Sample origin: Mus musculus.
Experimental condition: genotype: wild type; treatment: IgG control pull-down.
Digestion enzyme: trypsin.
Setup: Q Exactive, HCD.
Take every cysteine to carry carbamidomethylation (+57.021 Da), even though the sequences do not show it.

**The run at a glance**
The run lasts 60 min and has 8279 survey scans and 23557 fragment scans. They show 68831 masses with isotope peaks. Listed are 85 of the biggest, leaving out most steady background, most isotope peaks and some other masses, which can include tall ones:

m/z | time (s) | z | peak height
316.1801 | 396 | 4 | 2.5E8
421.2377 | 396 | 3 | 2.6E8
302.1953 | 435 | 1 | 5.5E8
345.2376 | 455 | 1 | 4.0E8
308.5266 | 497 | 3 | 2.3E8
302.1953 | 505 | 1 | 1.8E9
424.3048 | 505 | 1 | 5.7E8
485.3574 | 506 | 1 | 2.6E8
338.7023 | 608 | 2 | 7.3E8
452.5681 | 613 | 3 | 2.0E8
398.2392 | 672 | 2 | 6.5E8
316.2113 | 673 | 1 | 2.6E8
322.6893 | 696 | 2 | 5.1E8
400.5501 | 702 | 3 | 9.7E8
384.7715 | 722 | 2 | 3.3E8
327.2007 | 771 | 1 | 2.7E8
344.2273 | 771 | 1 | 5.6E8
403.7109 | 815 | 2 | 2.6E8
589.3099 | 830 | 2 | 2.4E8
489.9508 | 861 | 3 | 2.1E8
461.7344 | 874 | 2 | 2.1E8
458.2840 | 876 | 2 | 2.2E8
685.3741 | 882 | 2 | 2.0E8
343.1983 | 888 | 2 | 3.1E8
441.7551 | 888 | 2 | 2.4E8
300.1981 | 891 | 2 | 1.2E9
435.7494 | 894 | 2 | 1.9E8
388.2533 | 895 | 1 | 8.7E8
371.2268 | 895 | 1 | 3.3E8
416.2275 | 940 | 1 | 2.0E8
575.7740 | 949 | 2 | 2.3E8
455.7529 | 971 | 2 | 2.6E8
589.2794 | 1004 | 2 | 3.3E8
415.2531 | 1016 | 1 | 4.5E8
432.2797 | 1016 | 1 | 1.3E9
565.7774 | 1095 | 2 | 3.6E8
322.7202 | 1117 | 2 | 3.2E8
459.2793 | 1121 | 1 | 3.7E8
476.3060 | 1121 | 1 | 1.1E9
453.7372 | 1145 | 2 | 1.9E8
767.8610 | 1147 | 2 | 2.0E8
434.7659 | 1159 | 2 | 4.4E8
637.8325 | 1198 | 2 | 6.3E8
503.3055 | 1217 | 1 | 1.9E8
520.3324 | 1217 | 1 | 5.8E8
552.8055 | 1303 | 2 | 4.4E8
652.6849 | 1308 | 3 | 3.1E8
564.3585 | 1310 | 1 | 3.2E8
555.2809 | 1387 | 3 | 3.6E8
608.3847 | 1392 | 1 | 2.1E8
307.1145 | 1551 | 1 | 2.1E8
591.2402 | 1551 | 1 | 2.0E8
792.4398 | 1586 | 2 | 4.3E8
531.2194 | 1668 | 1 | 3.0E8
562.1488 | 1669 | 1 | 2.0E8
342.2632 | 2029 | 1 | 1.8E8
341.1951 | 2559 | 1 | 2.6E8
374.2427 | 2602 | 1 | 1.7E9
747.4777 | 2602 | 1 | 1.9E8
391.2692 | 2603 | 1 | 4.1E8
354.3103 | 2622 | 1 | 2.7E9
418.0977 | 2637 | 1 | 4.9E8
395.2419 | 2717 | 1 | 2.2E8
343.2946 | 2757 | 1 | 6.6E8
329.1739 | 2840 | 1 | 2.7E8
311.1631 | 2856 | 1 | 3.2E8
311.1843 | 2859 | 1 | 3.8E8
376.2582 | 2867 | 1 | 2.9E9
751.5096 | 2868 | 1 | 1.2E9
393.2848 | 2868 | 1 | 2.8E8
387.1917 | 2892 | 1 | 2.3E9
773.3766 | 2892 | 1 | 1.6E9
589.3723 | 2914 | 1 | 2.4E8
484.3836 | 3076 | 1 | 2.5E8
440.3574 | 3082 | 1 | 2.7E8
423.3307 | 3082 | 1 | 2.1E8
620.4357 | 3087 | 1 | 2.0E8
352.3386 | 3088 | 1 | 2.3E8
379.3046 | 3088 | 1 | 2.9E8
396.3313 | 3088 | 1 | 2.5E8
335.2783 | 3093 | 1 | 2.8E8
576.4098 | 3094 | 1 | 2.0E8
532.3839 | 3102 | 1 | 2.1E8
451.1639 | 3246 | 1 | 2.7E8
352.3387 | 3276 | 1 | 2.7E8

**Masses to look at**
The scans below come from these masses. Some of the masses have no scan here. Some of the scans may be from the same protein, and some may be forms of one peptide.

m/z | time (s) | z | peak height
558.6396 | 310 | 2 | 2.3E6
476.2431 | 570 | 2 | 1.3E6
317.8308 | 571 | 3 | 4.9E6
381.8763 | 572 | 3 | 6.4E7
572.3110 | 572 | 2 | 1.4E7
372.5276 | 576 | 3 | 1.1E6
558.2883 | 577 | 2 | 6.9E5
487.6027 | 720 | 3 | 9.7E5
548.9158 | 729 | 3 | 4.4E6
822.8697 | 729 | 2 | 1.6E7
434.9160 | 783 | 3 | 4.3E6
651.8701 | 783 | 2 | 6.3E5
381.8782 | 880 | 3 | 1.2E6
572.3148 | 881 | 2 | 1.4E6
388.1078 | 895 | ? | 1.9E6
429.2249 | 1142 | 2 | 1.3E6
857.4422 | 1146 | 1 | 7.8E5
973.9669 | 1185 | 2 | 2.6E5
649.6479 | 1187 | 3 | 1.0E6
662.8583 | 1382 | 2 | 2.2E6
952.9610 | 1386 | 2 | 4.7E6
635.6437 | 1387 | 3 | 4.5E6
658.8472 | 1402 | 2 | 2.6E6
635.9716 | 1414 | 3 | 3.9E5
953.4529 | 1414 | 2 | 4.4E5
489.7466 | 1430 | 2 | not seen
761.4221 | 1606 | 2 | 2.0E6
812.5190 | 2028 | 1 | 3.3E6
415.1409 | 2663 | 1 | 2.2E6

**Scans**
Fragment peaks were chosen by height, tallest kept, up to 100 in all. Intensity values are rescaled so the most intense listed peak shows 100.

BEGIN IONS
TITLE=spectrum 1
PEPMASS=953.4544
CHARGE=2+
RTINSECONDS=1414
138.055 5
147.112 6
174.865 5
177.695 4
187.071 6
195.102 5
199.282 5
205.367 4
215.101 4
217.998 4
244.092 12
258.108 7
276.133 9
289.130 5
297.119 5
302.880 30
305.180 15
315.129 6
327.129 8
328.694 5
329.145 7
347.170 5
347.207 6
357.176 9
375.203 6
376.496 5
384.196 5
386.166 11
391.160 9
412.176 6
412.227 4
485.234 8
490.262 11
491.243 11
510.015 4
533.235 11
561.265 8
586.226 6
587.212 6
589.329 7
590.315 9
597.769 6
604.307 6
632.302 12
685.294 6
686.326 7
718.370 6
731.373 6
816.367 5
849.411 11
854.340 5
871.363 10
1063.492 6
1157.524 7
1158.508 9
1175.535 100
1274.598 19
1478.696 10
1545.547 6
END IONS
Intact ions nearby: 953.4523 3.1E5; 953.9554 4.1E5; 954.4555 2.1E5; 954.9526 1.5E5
Call: AAVDAGFVPNDMQ(deam)VGQTGK
Estimated probability: 0.50
Other possibilities: AAVDAGFVPNDMQVGQ(deam)TGK (confidence 0.45)
Annotated peaks, assuming the first: 147.112: y1, 187.071: internal DA, 215.101: internal VD, 244.092: internal DAG, 276.133: internal AGF, 305.180: y3, 327.129: internal PND, 357.176: b4, 375.203: internal AGFV, 391.160: internal DAGF, 485.234: b6, 490.262: y5, 587.212: internal PNDMQ(deam), 589.329: y6, 604.307: a7, 632.302: b7, 718.370: y7, 731.373: b8, 849.411: y8, 1157.524: y11-H2O, 1158.508: y11-NH3, 1175.535: y11, 1274.598: y12, 1478.696: y14

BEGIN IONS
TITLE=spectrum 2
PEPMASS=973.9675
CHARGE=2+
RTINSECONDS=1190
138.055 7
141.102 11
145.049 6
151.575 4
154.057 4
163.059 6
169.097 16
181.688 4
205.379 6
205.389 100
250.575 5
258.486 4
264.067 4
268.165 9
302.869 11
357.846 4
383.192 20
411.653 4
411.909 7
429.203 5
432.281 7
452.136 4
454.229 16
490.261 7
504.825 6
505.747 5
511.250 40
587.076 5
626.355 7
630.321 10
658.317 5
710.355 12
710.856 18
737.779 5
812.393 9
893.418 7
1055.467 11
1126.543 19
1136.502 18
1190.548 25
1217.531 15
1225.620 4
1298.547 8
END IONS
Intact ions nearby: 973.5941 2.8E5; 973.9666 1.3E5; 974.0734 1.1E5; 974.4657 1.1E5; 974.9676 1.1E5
Call: (+26)-AAVDAGFVPNDM(ox)QVGQTGK
Estimated probability: 0.40
Other possibilities: something else (confidence 0.60)
Annotated peaks: 141.102: a2, 169.097: b2, 268.165: b3, 383.192: b4, 454.229: b5, 490.261: y5, 511.250: b6, 630.321: a7, 658.317: b7, 1126.543: y11-CH4SO, 1190.548: y11, 1225.620: y12-CH4SO

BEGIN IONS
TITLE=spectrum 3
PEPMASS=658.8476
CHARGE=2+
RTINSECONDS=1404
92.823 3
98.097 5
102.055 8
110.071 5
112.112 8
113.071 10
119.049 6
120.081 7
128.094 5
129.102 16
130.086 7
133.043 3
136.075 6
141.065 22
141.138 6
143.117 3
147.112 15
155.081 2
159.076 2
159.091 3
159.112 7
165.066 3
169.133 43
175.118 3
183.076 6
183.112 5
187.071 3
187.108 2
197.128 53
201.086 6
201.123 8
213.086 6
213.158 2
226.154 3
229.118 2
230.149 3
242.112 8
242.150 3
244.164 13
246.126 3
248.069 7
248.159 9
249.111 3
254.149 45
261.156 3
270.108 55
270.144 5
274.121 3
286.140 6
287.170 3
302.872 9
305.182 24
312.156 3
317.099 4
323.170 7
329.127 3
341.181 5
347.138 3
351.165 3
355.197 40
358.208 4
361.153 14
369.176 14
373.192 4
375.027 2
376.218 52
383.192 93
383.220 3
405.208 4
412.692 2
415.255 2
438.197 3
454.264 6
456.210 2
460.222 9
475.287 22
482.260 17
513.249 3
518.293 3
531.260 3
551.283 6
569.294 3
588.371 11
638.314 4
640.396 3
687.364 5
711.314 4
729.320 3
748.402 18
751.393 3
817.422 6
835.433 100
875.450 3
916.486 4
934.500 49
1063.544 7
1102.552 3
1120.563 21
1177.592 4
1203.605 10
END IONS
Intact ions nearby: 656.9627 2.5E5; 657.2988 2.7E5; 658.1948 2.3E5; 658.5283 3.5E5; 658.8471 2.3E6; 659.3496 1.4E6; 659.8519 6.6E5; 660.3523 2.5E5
Call: (+26)-LGGEVSCLVAGTK
Estimated probability: 0.85
Other possibilities: something else (confidence 0.15)
Annotated peaks: 102.055: immonium E, 112.112: a1, 129.102: y1-H2O, 130.086: y1-NH3, 133.043: immonium C(cam), 141.065: internal GT-H2O, 147.112: y1, 159.076: internal GT, 159.112: internal VS-CO, 169.133: a2, 187.071: internal GE, 187.108: internal VS, 197.128: b2, 201.123: internal EV-CO, 213.158: internal LV, 226.154: a3, 229.118: internal EV, 230.149: y2-H2O, 246.126: internal CL-CO, 248.069: internal SC, 248.159: y2, 254.149: b3, 274.121: internal CL, 286.140: internal GEV, 287.170: y3-H2O, 305.182: y3, 329.127: internal VSC-H2O, 347.138: internal VSC, 355.197: a4, 358.208: y4-H2O, 361.153: internal SCL, 373.192: internal CLV, 376.218: y4, 383.192: b4, 454.264: a5, 460.222: internal VSCL, 475.287: y5, 482.260: b5, 551.283: b6-H2O, 569.294: b6, 588.371: y6, 711.314: b7-H2O, 729.320: b7, 748.402: y7, 817.422: y8-H2O, 835.433: y8, 916.486: y9-H2O, 934.500: y9, 1063.544: y10, 1102.552: y11-H2O, 1120.563: y11, 1177.592: y12

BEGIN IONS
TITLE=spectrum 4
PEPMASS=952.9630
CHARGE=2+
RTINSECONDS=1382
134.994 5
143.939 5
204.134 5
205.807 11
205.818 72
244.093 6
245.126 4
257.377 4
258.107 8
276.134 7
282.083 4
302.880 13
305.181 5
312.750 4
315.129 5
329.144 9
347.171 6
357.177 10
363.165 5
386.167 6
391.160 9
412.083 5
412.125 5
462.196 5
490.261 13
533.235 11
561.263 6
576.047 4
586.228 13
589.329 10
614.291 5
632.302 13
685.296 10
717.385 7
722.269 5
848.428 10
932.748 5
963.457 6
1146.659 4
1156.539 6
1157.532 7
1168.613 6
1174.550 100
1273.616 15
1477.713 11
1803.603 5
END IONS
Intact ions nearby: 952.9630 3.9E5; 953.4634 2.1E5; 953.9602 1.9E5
Call: AAVDAGFVPNDMQVGQTGK
Estimated probability: 0.99
Annotated peaks: 204.134: y2, 244.093: internal DAG, 276.134: internal AGF, 305.181: y3, 357.177: b4, 391.160: internal DAGF, 490.261: y5, 586.228: internal PNDMQ, 589.329: y6, 614.291: b7-H2O, 632.302: b7, 685.296: internal PNDMQV, 717.385: y7, 848.428: y8, 963.457: y9, 1156.539: y11-H2O, 1157.532: y11-NH3, 1174.550: y11, 1273.616: y12, 1477.713: y14

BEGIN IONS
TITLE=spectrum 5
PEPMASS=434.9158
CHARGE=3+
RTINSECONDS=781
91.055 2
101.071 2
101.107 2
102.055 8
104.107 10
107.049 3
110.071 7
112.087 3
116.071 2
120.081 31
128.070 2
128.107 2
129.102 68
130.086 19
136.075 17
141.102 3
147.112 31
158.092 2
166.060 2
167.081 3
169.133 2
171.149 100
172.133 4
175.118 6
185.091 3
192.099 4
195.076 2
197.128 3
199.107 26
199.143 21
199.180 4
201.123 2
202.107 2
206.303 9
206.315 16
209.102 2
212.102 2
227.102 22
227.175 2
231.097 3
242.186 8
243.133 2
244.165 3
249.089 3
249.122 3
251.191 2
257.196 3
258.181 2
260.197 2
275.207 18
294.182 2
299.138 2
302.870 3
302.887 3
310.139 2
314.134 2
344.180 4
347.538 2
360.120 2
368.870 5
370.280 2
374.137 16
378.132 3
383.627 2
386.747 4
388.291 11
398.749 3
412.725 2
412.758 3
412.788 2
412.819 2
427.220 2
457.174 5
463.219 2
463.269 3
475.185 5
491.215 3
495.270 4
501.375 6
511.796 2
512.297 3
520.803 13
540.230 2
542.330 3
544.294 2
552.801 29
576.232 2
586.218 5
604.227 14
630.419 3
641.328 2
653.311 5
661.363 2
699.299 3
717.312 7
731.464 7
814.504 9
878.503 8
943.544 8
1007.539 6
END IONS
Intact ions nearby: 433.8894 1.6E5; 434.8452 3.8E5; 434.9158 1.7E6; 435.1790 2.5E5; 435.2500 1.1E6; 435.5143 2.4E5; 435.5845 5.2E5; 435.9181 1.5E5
Call: VVPEM(ox)TEILKK
Estimated probability: 0.99
Annotated peaks: 101.107: immonium K, 102.055: immonium E, 129.102: y1-H2O, 130.086: y1-NH3, 147.112: y1, 171.149: a2, 199.143: b2, 251.191: y4(2+), 257.196: y2-H2O, 258.181: y2-NH3, 275.207: y2, 344.180: internal TEI, 360.120: internal EM(ox)T-H2O, 368.870: y9(3+), 370.280: y3-H2O, 374.137: internal PEM(ox), 378.132: internal EM(ox)T, 388.291: y3, 475.185: internal PEM(ox)T, 491.215: internal M(ox)TEI, 495.270: y8-H2O(2+), 501.375: y4, 520.803: y9-CH4SO(2+), 544.294: y9-NH3(2+), 552.801: y9(2+), 604.227: internal PEM(ox)TE, 630.419: y5, 717.312: internal PEM(ox)TEI, 731.464: y6, 814.504: y7-CH4SO, 878.503: y7, 943.544: y8-CH4SO, 1007.539: y8

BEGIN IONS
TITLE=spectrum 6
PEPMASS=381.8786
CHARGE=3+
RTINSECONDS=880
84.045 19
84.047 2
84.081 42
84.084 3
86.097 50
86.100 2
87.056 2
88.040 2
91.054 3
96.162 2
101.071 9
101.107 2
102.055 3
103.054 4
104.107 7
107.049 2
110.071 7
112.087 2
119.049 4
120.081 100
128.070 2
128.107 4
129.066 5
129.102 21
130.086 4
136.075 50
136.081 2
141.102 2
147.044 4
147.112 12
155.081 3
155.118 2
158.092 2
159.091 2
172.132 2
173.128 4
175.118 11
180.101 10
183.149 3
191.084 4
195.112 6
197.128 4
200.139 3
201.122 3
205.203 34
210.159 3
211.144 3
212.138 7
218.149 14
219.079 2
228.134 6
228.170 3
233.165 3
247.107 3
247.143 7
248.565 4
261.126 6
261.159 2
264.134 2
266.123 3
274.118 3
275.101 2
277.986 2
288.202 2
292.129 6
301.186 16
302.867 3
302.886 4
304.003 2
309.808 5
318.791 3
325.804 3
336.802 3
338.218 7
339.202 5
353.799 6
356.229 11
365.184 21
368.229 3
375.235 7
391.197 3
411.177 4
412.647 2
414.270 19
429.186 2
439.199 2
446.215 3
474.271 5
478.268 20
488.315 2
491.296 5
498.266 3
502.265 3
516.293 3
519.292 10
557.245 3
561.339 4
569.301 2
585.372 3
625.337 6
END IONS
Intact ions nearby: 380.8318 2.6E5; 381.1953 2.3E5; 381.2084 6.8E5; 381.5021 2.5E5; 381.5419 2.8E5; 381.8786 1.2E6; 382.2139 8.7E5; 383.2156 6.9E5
Call: KVQYFIM(ox)AK
Estimated probability: 0.99
Annotated peaks: 84.045: immonium Q-NH3, 84.081: immonium K-NH3, 86.097: immonium L/I, 101.071: immonium Q, 101.107: a1, 120.081: immonium F, 129.102: y1-H2O, 130.086: y1-NH3, 136.075: immonium Y, 147.112: y1, 191.084: internal M(ox)A-CO, 200.139: y2-H2O, 201.122: y2-NH3, 210.159: b2-H2O, 211.144: b2-NH3, 218.149: y2, 219.079: internal M(ox)A, 228.134: internal VQ, 228.170: b2, 233.165: internal FI-CO, 261.126: internal IM(ox), 261.159: internal FI, 264.134: internal QY-CO, 292.129: internal QY, 301.186: y3-CH4SO, 338.218: b3-H2O, 339.202: b3-NH3, 356.229: b3, 365.184: y3, 391.197: internal VQY, 414.270: y4-CH4SO, 439.199: internal QYF, 478.268: y4, 491.296: a4, 502.265: b4-NH3, 519.292: b4, 561.339: y5-CH4SO, 625.337: y5

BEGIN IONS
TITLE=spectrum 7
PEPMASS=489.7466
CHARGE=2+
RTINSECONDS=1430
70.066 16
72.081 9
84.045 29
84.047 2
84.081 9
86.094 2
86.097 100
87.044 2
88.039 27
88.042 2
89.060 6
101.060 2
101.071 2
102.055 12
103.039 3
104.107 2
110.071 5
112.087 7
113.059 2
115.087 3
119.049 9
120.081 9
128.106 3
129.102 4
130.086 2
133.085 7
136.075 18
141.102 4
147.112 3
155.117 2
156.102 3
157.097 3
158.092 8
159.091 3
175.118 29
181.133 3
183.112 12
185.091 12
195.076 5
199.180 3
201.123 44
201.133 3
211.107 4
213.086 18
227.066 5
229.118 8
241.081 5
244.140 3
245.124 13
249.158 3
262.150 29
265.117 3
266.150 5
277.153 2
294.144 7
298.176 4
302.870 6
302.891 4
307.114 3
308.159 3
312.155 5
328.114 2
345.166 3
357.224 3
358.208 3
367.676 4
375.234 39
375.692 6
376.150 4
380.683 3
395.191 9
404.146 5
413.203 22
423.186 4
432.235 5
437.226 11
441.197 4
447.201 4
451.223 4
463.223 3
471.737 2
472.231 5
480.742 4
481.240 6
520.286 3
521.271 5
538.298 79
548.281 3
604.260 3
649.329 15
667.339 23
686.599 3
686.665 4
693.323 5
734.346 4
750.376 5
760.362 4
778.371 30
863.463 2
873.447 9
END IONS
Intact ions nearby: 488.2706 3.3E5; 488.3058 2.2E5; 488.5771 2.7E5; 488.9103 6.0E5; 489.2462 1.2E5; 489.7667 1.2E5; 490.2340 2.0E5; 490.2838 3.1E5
Call: DLT(-h2o)EYLSR
Estimated probability: 0.90
Annotated peaks: 84.045: immonium E-H2O, 86.097: immonium L/I, 88.039: a1, 102.055: immonium E, 112.087: immonium R-NH3, 136.075: immonium Y, 158.092: y1-NH3, 175.118: y1, 185.091: internal T(-h2o)E-CO, 195.076: internal T(-h2o)E-H2O, 201.123: a2, 211.107: b2-H2O, 213.086: internal T(-h2o)E, 229.118: b2, 244.140: y2-H2O, 245.124: y2-NH3, 249.158: internal YL-CO, 262.150: y2, 277.153: internal YL, 294.144: b3-H2O, 312.155: b3, 357.224: y3-H2O, 358.208: y3-NH3, 375.234: y3, 375.692: y6(2+), 376.150: internal T(-h2o)EY, 413.203: a4, 423.186: b4-H2O, 432.235: y7(2+), 441.197: b4, 480.742: precursor-H2O(2+), 520.286: y4-H2O, 521.271: y4-NH3, 538.298: y4, 604.260: b5, 649.329: y5-H2O, 667.339: y5, 750.376: y6, 863.463: y7

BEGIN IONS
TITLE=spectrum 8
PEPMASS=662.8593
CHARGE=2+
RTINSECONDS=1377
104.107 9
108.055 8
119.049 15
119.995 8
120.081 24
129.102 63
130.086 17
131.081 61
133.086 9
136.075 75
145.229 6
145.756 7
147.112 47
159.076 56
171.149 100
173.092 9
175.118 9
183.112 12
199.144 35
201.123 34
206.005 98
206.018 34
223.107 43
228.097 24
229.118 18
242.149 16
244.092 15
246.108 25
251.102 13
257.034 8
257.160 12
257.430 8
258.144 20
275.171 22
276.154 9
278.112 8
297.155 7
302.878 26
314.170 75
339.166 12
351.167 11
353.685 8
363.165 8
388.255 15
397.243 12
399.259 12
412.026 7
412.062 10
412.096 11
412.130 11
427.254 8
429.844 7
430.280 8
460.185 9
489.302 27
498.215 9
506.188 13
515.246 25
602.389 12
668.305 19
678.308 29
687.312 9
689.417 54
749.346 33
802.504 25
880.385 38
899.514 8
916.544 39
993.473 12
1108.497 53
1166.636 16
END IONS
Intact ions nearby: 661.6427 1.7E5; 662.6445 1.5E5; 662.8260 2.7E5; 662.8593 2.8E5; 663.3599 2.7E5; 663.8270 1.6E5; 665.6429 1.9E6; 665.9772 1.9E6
Call: SASYNLSLTLQK
Estimated probability: 0.99
Annotated peaks: 129.102: y1-H2O, 130.086: y1-NH3, 131.081: a2, 136.075: immonium Y, 147.112: y1, 159.076: b2, 228.097: b3-H2O, 246.108: b3, 257.160: y2-H2O, 258.144: y2-NH3, 275.171: y2, 388.255: y3, 489.302: y4, 506.188: b5-NH3, 602.389: y5, 689.417: y6, 802.504: y7, 899.514: y8-NH3, 916.544: y8, 1166.636: y10

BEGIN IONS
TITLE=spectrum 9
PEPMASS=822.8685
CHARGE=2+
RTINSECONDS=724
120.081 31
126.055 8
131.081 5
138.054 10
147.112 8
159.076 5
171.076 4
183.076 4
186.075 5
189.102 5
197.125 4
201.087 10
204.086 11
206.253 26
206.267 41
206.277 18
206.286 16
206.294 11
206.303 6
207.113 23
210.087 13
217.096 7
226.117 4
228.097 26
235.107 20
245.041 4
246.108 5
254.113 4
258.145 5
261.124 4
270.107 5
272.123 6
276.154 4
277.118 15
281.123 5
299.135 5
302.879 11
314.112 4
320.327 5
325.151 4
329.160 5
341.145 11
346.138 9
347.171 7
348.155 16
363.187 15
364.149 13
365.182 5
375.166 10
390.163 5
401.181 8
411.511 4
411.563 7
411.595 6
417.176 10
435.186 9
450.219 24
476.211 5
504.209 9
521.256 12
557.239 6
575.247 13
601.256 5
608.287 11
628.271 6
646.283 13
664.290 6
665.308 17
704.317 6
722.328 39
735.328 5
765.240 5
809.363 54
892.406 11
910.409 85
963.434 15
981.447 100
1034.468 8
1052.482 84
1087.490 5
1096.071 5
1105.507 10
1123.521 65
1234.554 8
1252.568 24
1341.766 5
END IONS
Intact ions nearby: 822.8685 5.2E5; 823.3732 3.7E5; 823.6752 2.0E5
Call: GTSFEAAATSGGSASSEK
Estimated probability: 0.99
Annotated peaks: 120.081: immonium F, 131.081: a2, 147.112: y1, 159.076: b2, 183.076: internal EA-H2O, 201.087: internal EA, 207.113: internal SF-CO, 217.096: internal SF-H2O, 228.097: b3-H2O, 235.107: internal SF, 246.108: b3, 254.113: internal EAA-H2O, 258.145: y2-H2O, 272.123: internal EAA, 276.154: y2, 277.118: internal FE, 346.138: internal SFE-H2O, 348.155: internal FEA, 363.187: y3, 364.149: internal SFE, 375.166: b4-H2O, 435.186: internal SFEA, 450.219: y4, 504.209: b5-H2O, 521.256: y5, 575.247: b6-H2O, 608.287: y6, 646.283: b7-H2O, 664.290: b7, 665.308: y7, 704.317: y8-H2O, 722.328: y8, 735.328: b8, 809.363: y9, 892.406: y10-H2O, 910.409: y10, 963.434: y11-H2O, 981.447: y11, 1034.468: y12-H2O, 1052.482: y12, 1105.507: y13-H2O, 1123.521: y13, 1234.554: y14-H2O, 1252.568: y14

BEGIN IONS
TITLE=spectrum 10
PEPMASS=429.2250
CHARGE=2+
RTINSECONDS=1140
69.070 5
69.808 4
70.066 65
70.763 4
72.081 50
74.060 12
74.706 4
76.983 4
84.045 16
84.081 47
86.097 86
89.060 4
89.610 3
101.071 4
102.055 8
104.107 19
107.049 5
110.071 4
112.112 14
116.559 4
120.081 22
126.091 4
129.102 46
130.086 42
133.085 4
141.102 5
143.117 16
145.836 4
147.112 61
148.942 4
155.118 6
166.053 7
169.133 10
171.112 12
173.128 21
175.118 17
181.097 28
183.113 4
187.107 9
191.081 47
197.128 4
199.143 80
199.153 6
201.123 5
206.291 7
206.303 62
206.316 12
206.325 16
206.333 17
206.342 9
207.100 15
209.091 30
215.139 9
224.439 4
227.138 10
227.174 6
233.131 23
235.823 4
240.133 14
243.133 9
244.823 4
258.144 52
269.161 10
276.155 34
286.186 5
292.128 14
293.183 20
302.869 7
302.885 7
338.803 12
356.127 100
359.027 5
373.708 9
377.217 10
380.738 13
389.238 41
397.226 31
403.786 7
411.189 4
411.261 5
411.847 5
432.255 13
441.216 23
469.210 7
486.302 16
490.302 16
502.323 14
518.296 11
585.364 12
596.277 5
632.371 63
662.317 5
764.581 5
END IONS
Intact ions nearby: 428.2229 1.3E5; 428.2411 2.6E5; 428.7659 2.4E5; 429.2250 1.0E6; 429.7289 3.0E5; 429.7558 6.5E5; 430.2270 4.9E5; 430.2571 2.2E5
Call: (pyro)-QPM(ox)ILEK
Estimated probability: 0.99
Annotated peaks: 70.066: immonium P, 84.045: a1, 84.081: immonium K-NH3, 86.097: immonium L/I, 101.071: immonium Q, 102.055: immonium E, 129.102: y1-H2O, 130.086: y1-NH3, 147.112: y1, 181.097: a2, 191.081: b2-H2O, 209.091: b2, 258.144: y2-H2O, 276.155: y2, 292.128: b3-CH4SO, 356.127: b3, 373.708: y6(2+), 389.238: y3, 397.226: precursor-CH4SO(2+), 441.216: a4, 469.210: b4, 502.323: y4, 518.296: b5-CH4SO

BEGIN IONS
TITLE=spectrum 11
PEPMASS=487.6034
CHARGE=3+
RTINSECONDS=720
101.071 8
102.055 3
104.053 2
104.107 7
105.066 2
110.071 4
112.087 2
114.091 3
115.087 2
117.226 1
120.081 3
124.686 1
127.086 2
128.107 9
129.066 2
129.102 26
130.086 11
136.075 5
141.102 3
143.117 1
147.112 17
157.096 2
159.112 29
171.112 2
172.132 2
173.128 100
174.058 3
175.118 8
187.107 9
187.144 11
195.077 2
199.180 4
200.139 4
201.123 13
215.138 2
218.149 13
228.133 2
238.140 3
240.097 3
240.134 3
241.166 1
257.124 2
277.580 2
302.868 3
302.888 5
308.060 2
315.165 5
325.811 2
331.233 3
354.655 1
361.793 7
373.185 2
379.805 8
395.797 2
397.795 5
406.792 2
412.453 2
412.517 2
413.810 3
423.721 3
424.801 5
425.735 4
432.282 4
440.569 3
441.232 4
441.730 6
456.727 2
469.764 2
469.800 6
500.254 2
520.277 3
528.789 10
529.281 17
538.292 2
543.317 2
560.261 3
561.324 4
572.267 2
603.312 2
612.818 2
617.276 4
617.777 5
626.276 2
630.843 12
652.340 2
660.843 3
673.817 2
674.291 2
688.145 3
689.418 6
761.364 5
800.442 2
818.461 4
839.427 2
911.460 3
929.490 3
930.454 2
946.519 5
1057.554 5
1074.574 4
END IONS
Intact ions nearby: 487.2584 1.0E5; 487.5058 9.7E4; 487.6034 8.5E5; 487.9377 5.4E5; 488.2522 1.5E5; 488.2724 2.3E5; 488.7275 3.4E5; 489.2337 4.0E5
Call: SISVQQEKETIAK
Estimated probability: 0.99
Annotated peaks: 101.071: immonium Q, 102.055: immonium E, 129.102: y1-H2O, 130.086: y1-NH3, 147.112: y1, 159.112: internal SV-CO, 173.128: a2, 187.107: internal SV, 187.144: internal TI-CO, 200.139: y2-H2O, 201.123: b2, 215.138: internal TI, 218.149: y2, 228.133: internal VQ, 257.124: internal QQ, 315.165: internal SVQ, 331.233: y3, 432.282: y4, 528.789: y9-H2O(2+), 529.281: y9-NH3(2+), 543.317: y5-H2O, 561.324: y5, 630.843: y11(2+), 689.418: y6, 800.442: y7-H2O, 818.461: y7, 929.490: y8-NH3, 946.519: y8, 1057.554: y9-NH3, 1074.574: y9

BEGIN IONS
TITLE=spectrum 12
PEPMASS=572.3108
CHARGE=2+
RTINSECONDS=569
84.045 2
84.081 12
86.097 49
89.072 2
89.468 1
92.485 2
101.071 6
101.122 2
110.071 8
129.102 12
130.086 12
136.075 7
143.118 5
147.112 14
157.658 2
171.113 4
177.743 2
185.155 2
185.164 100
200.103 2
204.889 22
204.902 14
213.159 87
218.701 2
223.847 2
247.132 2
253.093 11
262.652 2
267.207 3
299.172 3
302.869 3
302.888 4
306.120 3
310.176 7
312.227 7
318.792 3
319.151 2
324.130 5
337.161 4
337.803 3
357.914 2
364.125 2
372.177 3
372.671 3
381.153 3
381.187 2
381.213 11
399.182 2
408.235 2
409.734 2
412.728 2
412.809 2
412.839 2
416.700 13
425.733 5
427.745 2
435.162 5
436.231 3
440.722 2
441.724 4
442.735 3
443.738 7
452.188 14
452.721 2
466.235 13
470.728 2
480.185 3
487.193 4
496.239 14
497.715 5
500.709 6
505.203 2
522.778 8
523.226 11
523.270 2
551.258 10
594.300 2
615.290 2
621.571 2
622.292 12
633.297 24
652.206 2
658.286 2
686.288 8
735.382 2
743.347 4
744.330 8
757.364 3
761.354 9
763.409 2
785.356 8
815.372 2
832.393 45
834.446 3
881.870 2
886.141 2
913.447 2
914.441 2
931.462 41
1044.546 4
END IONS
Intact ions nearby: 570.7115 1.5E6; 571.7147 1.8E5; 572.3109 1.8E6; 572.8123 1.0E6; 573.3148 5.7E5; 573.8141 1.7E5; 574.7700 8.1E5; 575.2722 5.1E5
Call: VLVAQHDAYK
Estimated probability: 0.99
Annotated peaks: 84.045: immonium Q-NH3, 84.081: immonium K-NH3, 86.097: immonium L/I, 101.071: immonium Q, 110.071: immonium H, 129.102: y1-H2O, 130.086: y1-NH3, 136.075: immonium Y, 143.118: internal VA-CO, 147.112: y1, 171.113: internal VA, 185.164: a2, 200.103: internal AQ, 213.159: b2, 253.093: internal HD, 299.172: internal VAQ, 310.176: y2, 312.227: b3, 324.130: internal HDA, 337.161: internal AQH, 372.177: y6-H2O(2+), 372.671: y6-NH3(2+), 381.153: internal QHD, 381.213: y3, 416.700: y7(2+), 436.231: internal VAQH, 452.188: internal AQHD, 466.235: y8(2+), 487.193: internal HDAY, 496.239: y4, 522.778: y9(2+), 615.290: y5-H2O, 633.297: y5, 743.347: y6-H2O, 744.330: y6-NH3, 761.354: y6, 763.409: b7, 815.372: y7-NH3, 832.393: y7, 834.446: b8, 913.447: y8-H2O, 914.441: y8-NH3, 931.462: y8, 1044.546: y9

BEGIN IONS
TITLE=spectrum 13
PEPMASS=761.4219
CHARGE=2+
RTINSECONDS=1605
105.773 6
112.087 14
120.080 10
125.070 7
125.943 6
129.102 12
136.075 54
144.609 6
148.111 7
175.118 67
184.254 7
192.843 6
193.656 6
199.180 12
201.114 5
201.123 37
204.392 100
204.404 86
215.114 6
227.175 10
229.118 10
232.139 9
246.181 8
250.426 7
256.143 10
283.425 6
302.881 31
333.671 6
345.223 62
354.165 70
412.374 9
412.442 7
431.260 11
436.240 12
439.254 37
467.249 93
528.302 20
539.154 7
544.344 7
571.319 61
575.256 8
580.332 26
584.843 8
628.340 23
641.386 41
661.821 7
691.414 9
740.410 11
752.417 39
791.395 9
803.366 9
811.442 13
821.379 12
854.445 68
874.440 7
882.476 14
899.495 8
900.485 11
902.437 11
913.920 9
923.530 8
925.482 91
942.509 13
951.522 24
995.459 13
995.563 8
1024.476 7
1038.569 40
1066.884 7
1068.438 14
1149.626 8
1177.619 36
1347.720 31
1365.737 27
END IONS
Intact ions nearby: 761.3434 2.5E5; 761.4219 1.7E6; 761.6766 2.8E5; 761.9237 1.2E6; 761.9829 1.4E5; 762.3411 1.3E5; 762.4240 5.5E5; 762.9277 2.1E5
Call: (pyro)-QELLLAGSRPELGR
Estimated probability: 0.99
Annotated peaks: 112.087: immonium R-NH3, 175.118: y1, 199.180: internal LL-CO, 215.114: y2-NH3, 227.175: internal LL, 232.139: y2, 345.223: y3, 354.165: b3, 436.240: y8(2+), 439.254: a4, 467.249: b4, 528.302: y10(2+), 571.319: y5, 580.332: b5, 584.843: y11(2+), 641.386: y12(2+), 752.417: precursor-H2O(2+), 854.445: y8-NH3, 923.530: a9, 925.482: y9-NH3, 942.509: y9, 951.522: b9, 1038.569: y10-NH3, 1149.626: a11, 1177.619: b11, 1347.720: b13

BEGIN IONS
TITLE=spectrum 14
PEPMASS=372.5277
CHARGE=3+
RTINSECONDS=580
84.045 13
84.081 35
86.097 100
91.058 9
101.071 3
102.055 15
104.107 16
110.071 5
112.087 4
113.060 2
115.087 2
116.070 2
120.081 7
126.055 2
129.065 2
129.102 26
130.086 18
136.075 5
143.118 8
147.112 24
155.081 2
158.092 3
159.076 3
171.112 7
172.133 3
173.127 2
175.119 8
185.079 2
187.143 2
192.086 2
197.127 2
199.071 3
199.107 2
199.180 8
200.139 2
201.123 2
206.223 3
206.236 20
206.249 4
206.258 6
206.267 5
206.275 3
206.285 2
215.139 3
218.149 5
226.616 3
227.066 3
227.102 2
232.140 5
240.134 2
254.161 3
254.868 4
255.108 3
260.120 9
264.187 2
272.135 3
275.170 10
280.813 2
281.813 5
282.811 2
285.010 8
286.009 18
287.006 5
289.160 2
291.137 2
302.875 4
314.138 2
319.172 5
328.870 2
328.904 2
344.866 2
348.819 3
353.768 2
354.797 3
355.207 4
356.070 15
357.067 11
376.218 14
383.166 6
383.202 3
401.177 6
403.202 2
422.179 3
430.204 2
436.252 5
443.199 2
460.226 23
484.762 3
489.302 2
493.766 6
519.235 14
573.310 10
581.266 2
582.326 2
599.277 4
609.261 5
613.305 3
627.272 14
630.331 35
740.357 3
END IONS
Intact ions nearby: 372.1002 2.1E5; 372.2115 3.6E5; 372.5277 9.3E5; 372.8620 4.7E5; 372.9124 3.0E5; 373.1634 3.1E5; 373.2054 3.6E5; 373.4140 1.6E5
Call: (ac)-SDRPELTGAK
Estimated probability: 0.85
Other possibilities: something else (confidence 0.15)
Annotated peaks: 84.045: immonium E-H2O, 84.081: immonium K-NH3, 86.097: immonium L/I, 102.055: a1, 112.087: immonium R-NH3, 129.102: y1-H2O, 130.086: y1-NH3, 147.112: y1, 192.086: b3-H2O(2+), 200.139: y2-H2O, 201.123: y2-NH3, 218.149: y2, 227.066: b2-H2O, 275.170: y3, 314.138: b5(2+), 376.218: y4, 383.166: b3-H2O, 383.202: internal RPE, 401.177: b3, 436.252: y8(2+), 484.762: y9-H2O(2+), 489.302: y5, 493.766: y9(2+), 599.277: a5, 609.261: b5-H2O, 627.272: b5, 740.357: b6

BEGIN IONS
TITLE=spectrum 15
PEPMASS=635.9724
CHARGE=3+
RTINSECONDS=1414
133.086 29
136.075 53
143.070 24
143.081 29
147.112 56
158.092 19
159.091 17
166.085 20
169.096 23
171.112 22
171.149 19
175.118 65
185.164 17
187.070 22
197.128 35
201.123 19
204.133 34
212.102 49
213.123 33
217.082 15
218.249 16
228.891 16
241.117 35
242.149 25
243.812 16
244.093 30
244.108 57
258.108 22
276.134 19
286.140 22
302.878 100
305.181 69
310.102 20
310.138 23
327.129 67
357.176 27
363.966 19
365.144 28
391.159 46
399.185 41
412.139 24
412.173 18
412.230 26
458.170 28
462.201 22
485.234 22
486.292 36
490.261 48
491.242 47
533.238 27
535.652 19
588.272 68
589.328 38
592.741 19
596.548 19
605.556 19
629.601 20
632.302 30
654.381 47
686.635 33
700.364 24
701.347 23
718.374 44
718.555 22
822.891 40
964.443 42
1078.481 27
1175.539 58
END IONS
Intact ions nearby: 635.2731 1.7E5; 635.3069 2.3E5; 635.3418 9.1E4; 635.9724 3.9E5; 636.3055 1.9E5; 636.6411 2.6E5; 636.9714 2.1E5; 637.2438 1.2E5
Against scan 4, this peptide measures about 0.98 Da heavier. Recurring here: scan 4's b4, b7, y2, y3, y5 and y6. Shifted by that mass: that scan's y7 to 718.374, y9 to 964.443, y11 to 1175.539.
Call: AAVDAGFVPNDMQ(deam)VGQTGK
Estimated probability: 0.90
Other possibilities: AAVDAGFVPNDMQVGQ(deam)TGK (confidence 0.05)
Annotated peaks, assuming the first: 143.081: b2, 147.112: y1, 204.133: y2, 242.149: b3, 244.093: internal DAG, 276.134: internal AGF, 286.140: internal AVD, 305.181: y3, 327.129: internal PND, 357.176: b4, 391.159: internal DAGF, 458.170: internal PNDM, 485.234: b6, 490.261: y5, 588.272: y11(2+), 589.328: y6, 632.302: b7, 700.364: y7-H2O, 701.347: y7-NH3, 718.374: y7, 964.443: y9, 1078.481: y10, 1175.539: y11

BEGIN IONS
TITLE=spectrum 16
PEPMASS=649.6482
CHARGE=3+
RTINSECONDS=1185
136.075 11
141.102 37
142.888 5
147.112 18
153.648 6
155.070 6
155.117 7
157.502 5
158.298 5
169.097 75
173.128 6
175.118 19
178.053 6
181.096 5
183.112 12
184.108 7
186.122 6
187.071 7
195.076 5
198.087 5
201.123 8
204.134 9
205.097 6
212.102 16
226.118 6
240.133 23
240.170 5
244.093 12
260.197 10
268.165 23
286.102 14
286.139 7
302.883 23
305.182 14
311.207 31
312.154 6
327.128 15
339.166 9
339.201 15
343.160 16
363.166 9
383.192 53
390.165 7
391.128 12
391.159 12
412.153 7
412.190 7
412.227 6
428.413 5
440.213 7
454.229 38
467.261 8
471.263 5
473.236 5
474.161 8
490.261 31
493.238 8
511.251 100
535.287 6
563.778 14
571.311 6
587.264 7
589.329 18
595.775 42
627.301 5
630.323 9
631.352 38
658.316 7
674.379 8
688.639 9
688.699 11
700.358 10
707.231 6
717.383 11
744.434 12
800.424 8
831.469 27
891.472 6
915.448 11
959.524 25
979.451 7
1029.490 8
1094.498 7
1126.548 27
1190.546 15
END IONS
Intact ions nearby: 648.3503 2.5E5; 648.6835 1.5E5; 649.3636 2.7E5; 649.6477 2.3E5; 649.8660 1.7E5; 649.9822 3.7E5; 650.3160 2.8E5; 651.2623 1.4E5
Compared with scan 4, the neutral mass is about 42.01 Da heavier. The peaks in common include scan 4's y2, y3, y5, y6 and y7.
Call: (+26)-AAVDAGFVPNDM(ox)QVGQTGK
Estimated probability: 0.90
Annotated peaks: 141.102: a2, 147.112: y1, 169.097: b2, 184.108: internal PN-CO, 186.122: y2-H2O, 187.071: internal DA, 204.134: y2, 205.097: internal GF, 212.102: internal PN, 240.170: a3, 244.093: internal DAG, 268.165: b3, 286.139: internal AVD, 305.182: y3, 327.128: internal PND, 343.160: internal VDAG, 383.192: b4, 391.128: internal DM(ox)Q, 391.159: internal DAGF, 454.229: b5, 473.236: y5-NH3, 474.161: internal PNDM(ox), 490.261: y5, 493.238: b6-H2O, 511.251: b6, 563.778: y11-CH4SO(2+), 587.264: y11-NH3(2+), 589.329: y6, 595.775: y11(2+), 630.323: a7, 658.316: b7, 700.358: y7-NH3, 717.383: y7, 800.424: y8-CH4SO, 915.448: y9-CH4SO, 979.451: y9, 1029.490: y10-CH4SO, 1126.548: y11-CH4SO, 1190.546: y11

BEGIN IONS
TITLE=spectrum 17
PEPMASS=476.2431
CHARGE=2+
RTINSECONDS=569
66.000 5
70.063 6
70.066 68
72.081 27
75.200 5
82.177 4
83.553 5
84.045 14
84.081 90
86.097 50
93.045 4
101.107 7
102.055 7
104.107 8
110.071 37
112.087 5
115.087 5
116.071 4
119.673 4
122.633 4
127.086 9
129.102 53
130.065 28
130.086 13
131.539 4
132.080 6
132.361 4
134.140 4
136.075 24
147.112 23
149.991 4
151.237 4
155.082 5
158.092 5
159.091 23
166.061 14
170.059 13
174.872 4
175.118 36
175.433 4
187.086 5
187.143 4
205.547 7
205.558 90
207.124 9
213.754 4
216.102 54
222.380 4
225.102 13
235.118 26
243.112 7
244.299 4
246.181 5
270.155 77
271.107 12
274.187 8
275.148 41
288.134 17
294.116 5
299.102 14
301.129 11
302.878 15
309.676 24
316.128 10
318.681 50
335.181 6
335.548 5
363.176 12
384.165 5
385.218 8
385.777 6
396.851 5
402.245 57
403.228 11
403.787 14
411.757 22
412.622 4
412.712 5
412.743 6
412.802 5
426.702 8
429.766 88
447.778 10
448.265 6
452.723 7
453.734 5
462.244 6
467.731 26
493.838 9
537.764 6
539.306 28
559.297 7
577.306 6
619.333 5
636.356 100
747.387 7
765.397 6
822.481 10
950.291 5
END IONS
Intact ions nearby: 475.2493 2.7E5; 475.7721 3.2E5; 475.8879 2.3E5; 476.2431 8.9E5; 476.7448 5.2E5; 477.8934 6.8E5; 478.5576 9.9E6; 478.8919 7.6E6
Call: WEPHGAVR
Estimated probability: 0.99
Annotated peaks: 70.066: immonium P, 72.081: immonium V, 84.045: immonium E-H2O, 102.055: immonium E, 110.071: immonium H, 112.087: immonium R-NH3, 158.092: y1-NH3, 159.091: immonium W, 175.118: y1, 270.155: y5(2+), 274.187: y2, 288.134: a2, 316.128: b2, 318.681: y6(2+), 363.176: internal PHGA, 385.218: y4-NH3, 402.245: y4, 462.244: internal PHGAV, 467.731: precursor-NH3(2+), 539.306: y5, 619.333: y6-NH3, 636.356: y6, 747.387: y7-H2O, 765.397: y7

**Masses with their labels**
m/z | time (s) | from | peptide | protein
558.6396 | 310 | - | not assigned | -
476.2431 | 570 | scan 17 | WEPHGAVR | Epm2a
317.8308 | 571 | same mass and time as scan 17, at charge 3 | WEPHGAVR | Epm2a
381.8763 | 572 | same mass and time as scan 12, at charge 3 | VLVAQHDAYK | Etfa
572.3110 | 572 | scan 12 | VLVAQHDAYK | Etfa
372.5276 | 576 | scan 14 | (ac)-SDRPELTGAK | Etfa
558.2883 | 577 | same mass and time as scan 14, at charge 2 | (ac)-SDRPELTGAK | Etfa
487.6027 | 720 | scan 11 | SISVQQEKETIAK | Atp5pb
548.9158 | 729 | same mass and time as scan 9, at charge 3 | GTSFEAAATSGGSASSEK | Etfa
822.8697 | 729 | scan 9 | GTSFEAAATSGGSASSEK | Etfa
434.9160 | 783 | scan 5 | VVPEM(ox)TEILKK | Etfa
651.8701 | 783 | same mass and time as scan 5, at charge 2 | VVPEM(ox)TEILKK | Etfa
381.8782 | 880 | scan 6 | KVQYFIM(ox)AK | Epm2a
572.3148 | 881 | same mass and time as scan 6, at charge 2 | KVQYFIM(ox)AK | Epm2a
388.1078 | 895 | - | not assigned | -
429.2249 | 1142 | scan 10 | (pyro)-QPM(ox)ILEK | Tufm
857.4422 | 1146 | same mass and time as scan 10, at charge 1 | (pyro)-QPM(ox)ILEK | Tufm
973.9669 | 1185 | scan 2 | (+26)-AAVDAGFVPNDM(ox)QVGQTGK (only a guess) | Etfa, if the peptide is right
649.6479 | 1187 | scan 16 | (+26)-AAVDAGFVPNDM(ox)QVGQTGK | Etfa
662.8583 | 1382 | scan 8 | SASYNLSLTLQK | Ldb3
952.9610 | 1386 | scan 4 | AAVDAGFVPNDMQVGQTGK | Etfa
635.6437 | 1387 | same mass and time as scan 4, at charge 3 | AAVDAGFVPNDMQVGQTGK | Etfa
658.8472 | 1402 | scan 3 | (+26)-LGGEVSCLVAGTK | Etfa
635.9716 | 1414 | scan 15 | AAVDAGFVPNDMQ(deam)VGQTGK (site uncertain) | Etfa
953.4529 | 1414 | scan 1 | AAVDAGFVPNDMQ(deam)VGQTGK (site uncertain) | Etfa
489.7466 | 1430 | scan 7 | DLT(-h2o)EYLSR | Hnrnpdl
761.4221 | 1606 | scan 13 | (pyro)-QELLLAGSRPELGR | Epm2a
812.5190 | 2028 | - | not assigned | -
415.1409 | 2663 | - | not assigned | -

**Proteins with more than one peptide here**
- Scans 1, 3, 4, 5, 9, 12, 14, 15 and 16: 6 peptides of Electron transfer flavoprotein subunit alpha, mitochondrial (Etfa, Q99LC5). These scans cover residues 47-59, 76-85, 170-187, 207-216, 250-268 and 322-332 of its 333 residues. Scan 2 may belong here too.
- Scans 6, 13 and 17: 3 peptides of Laforin (Epm2a, Q9WUA5). These scans cover residues 18-39 and 290-298 of its 330 residues.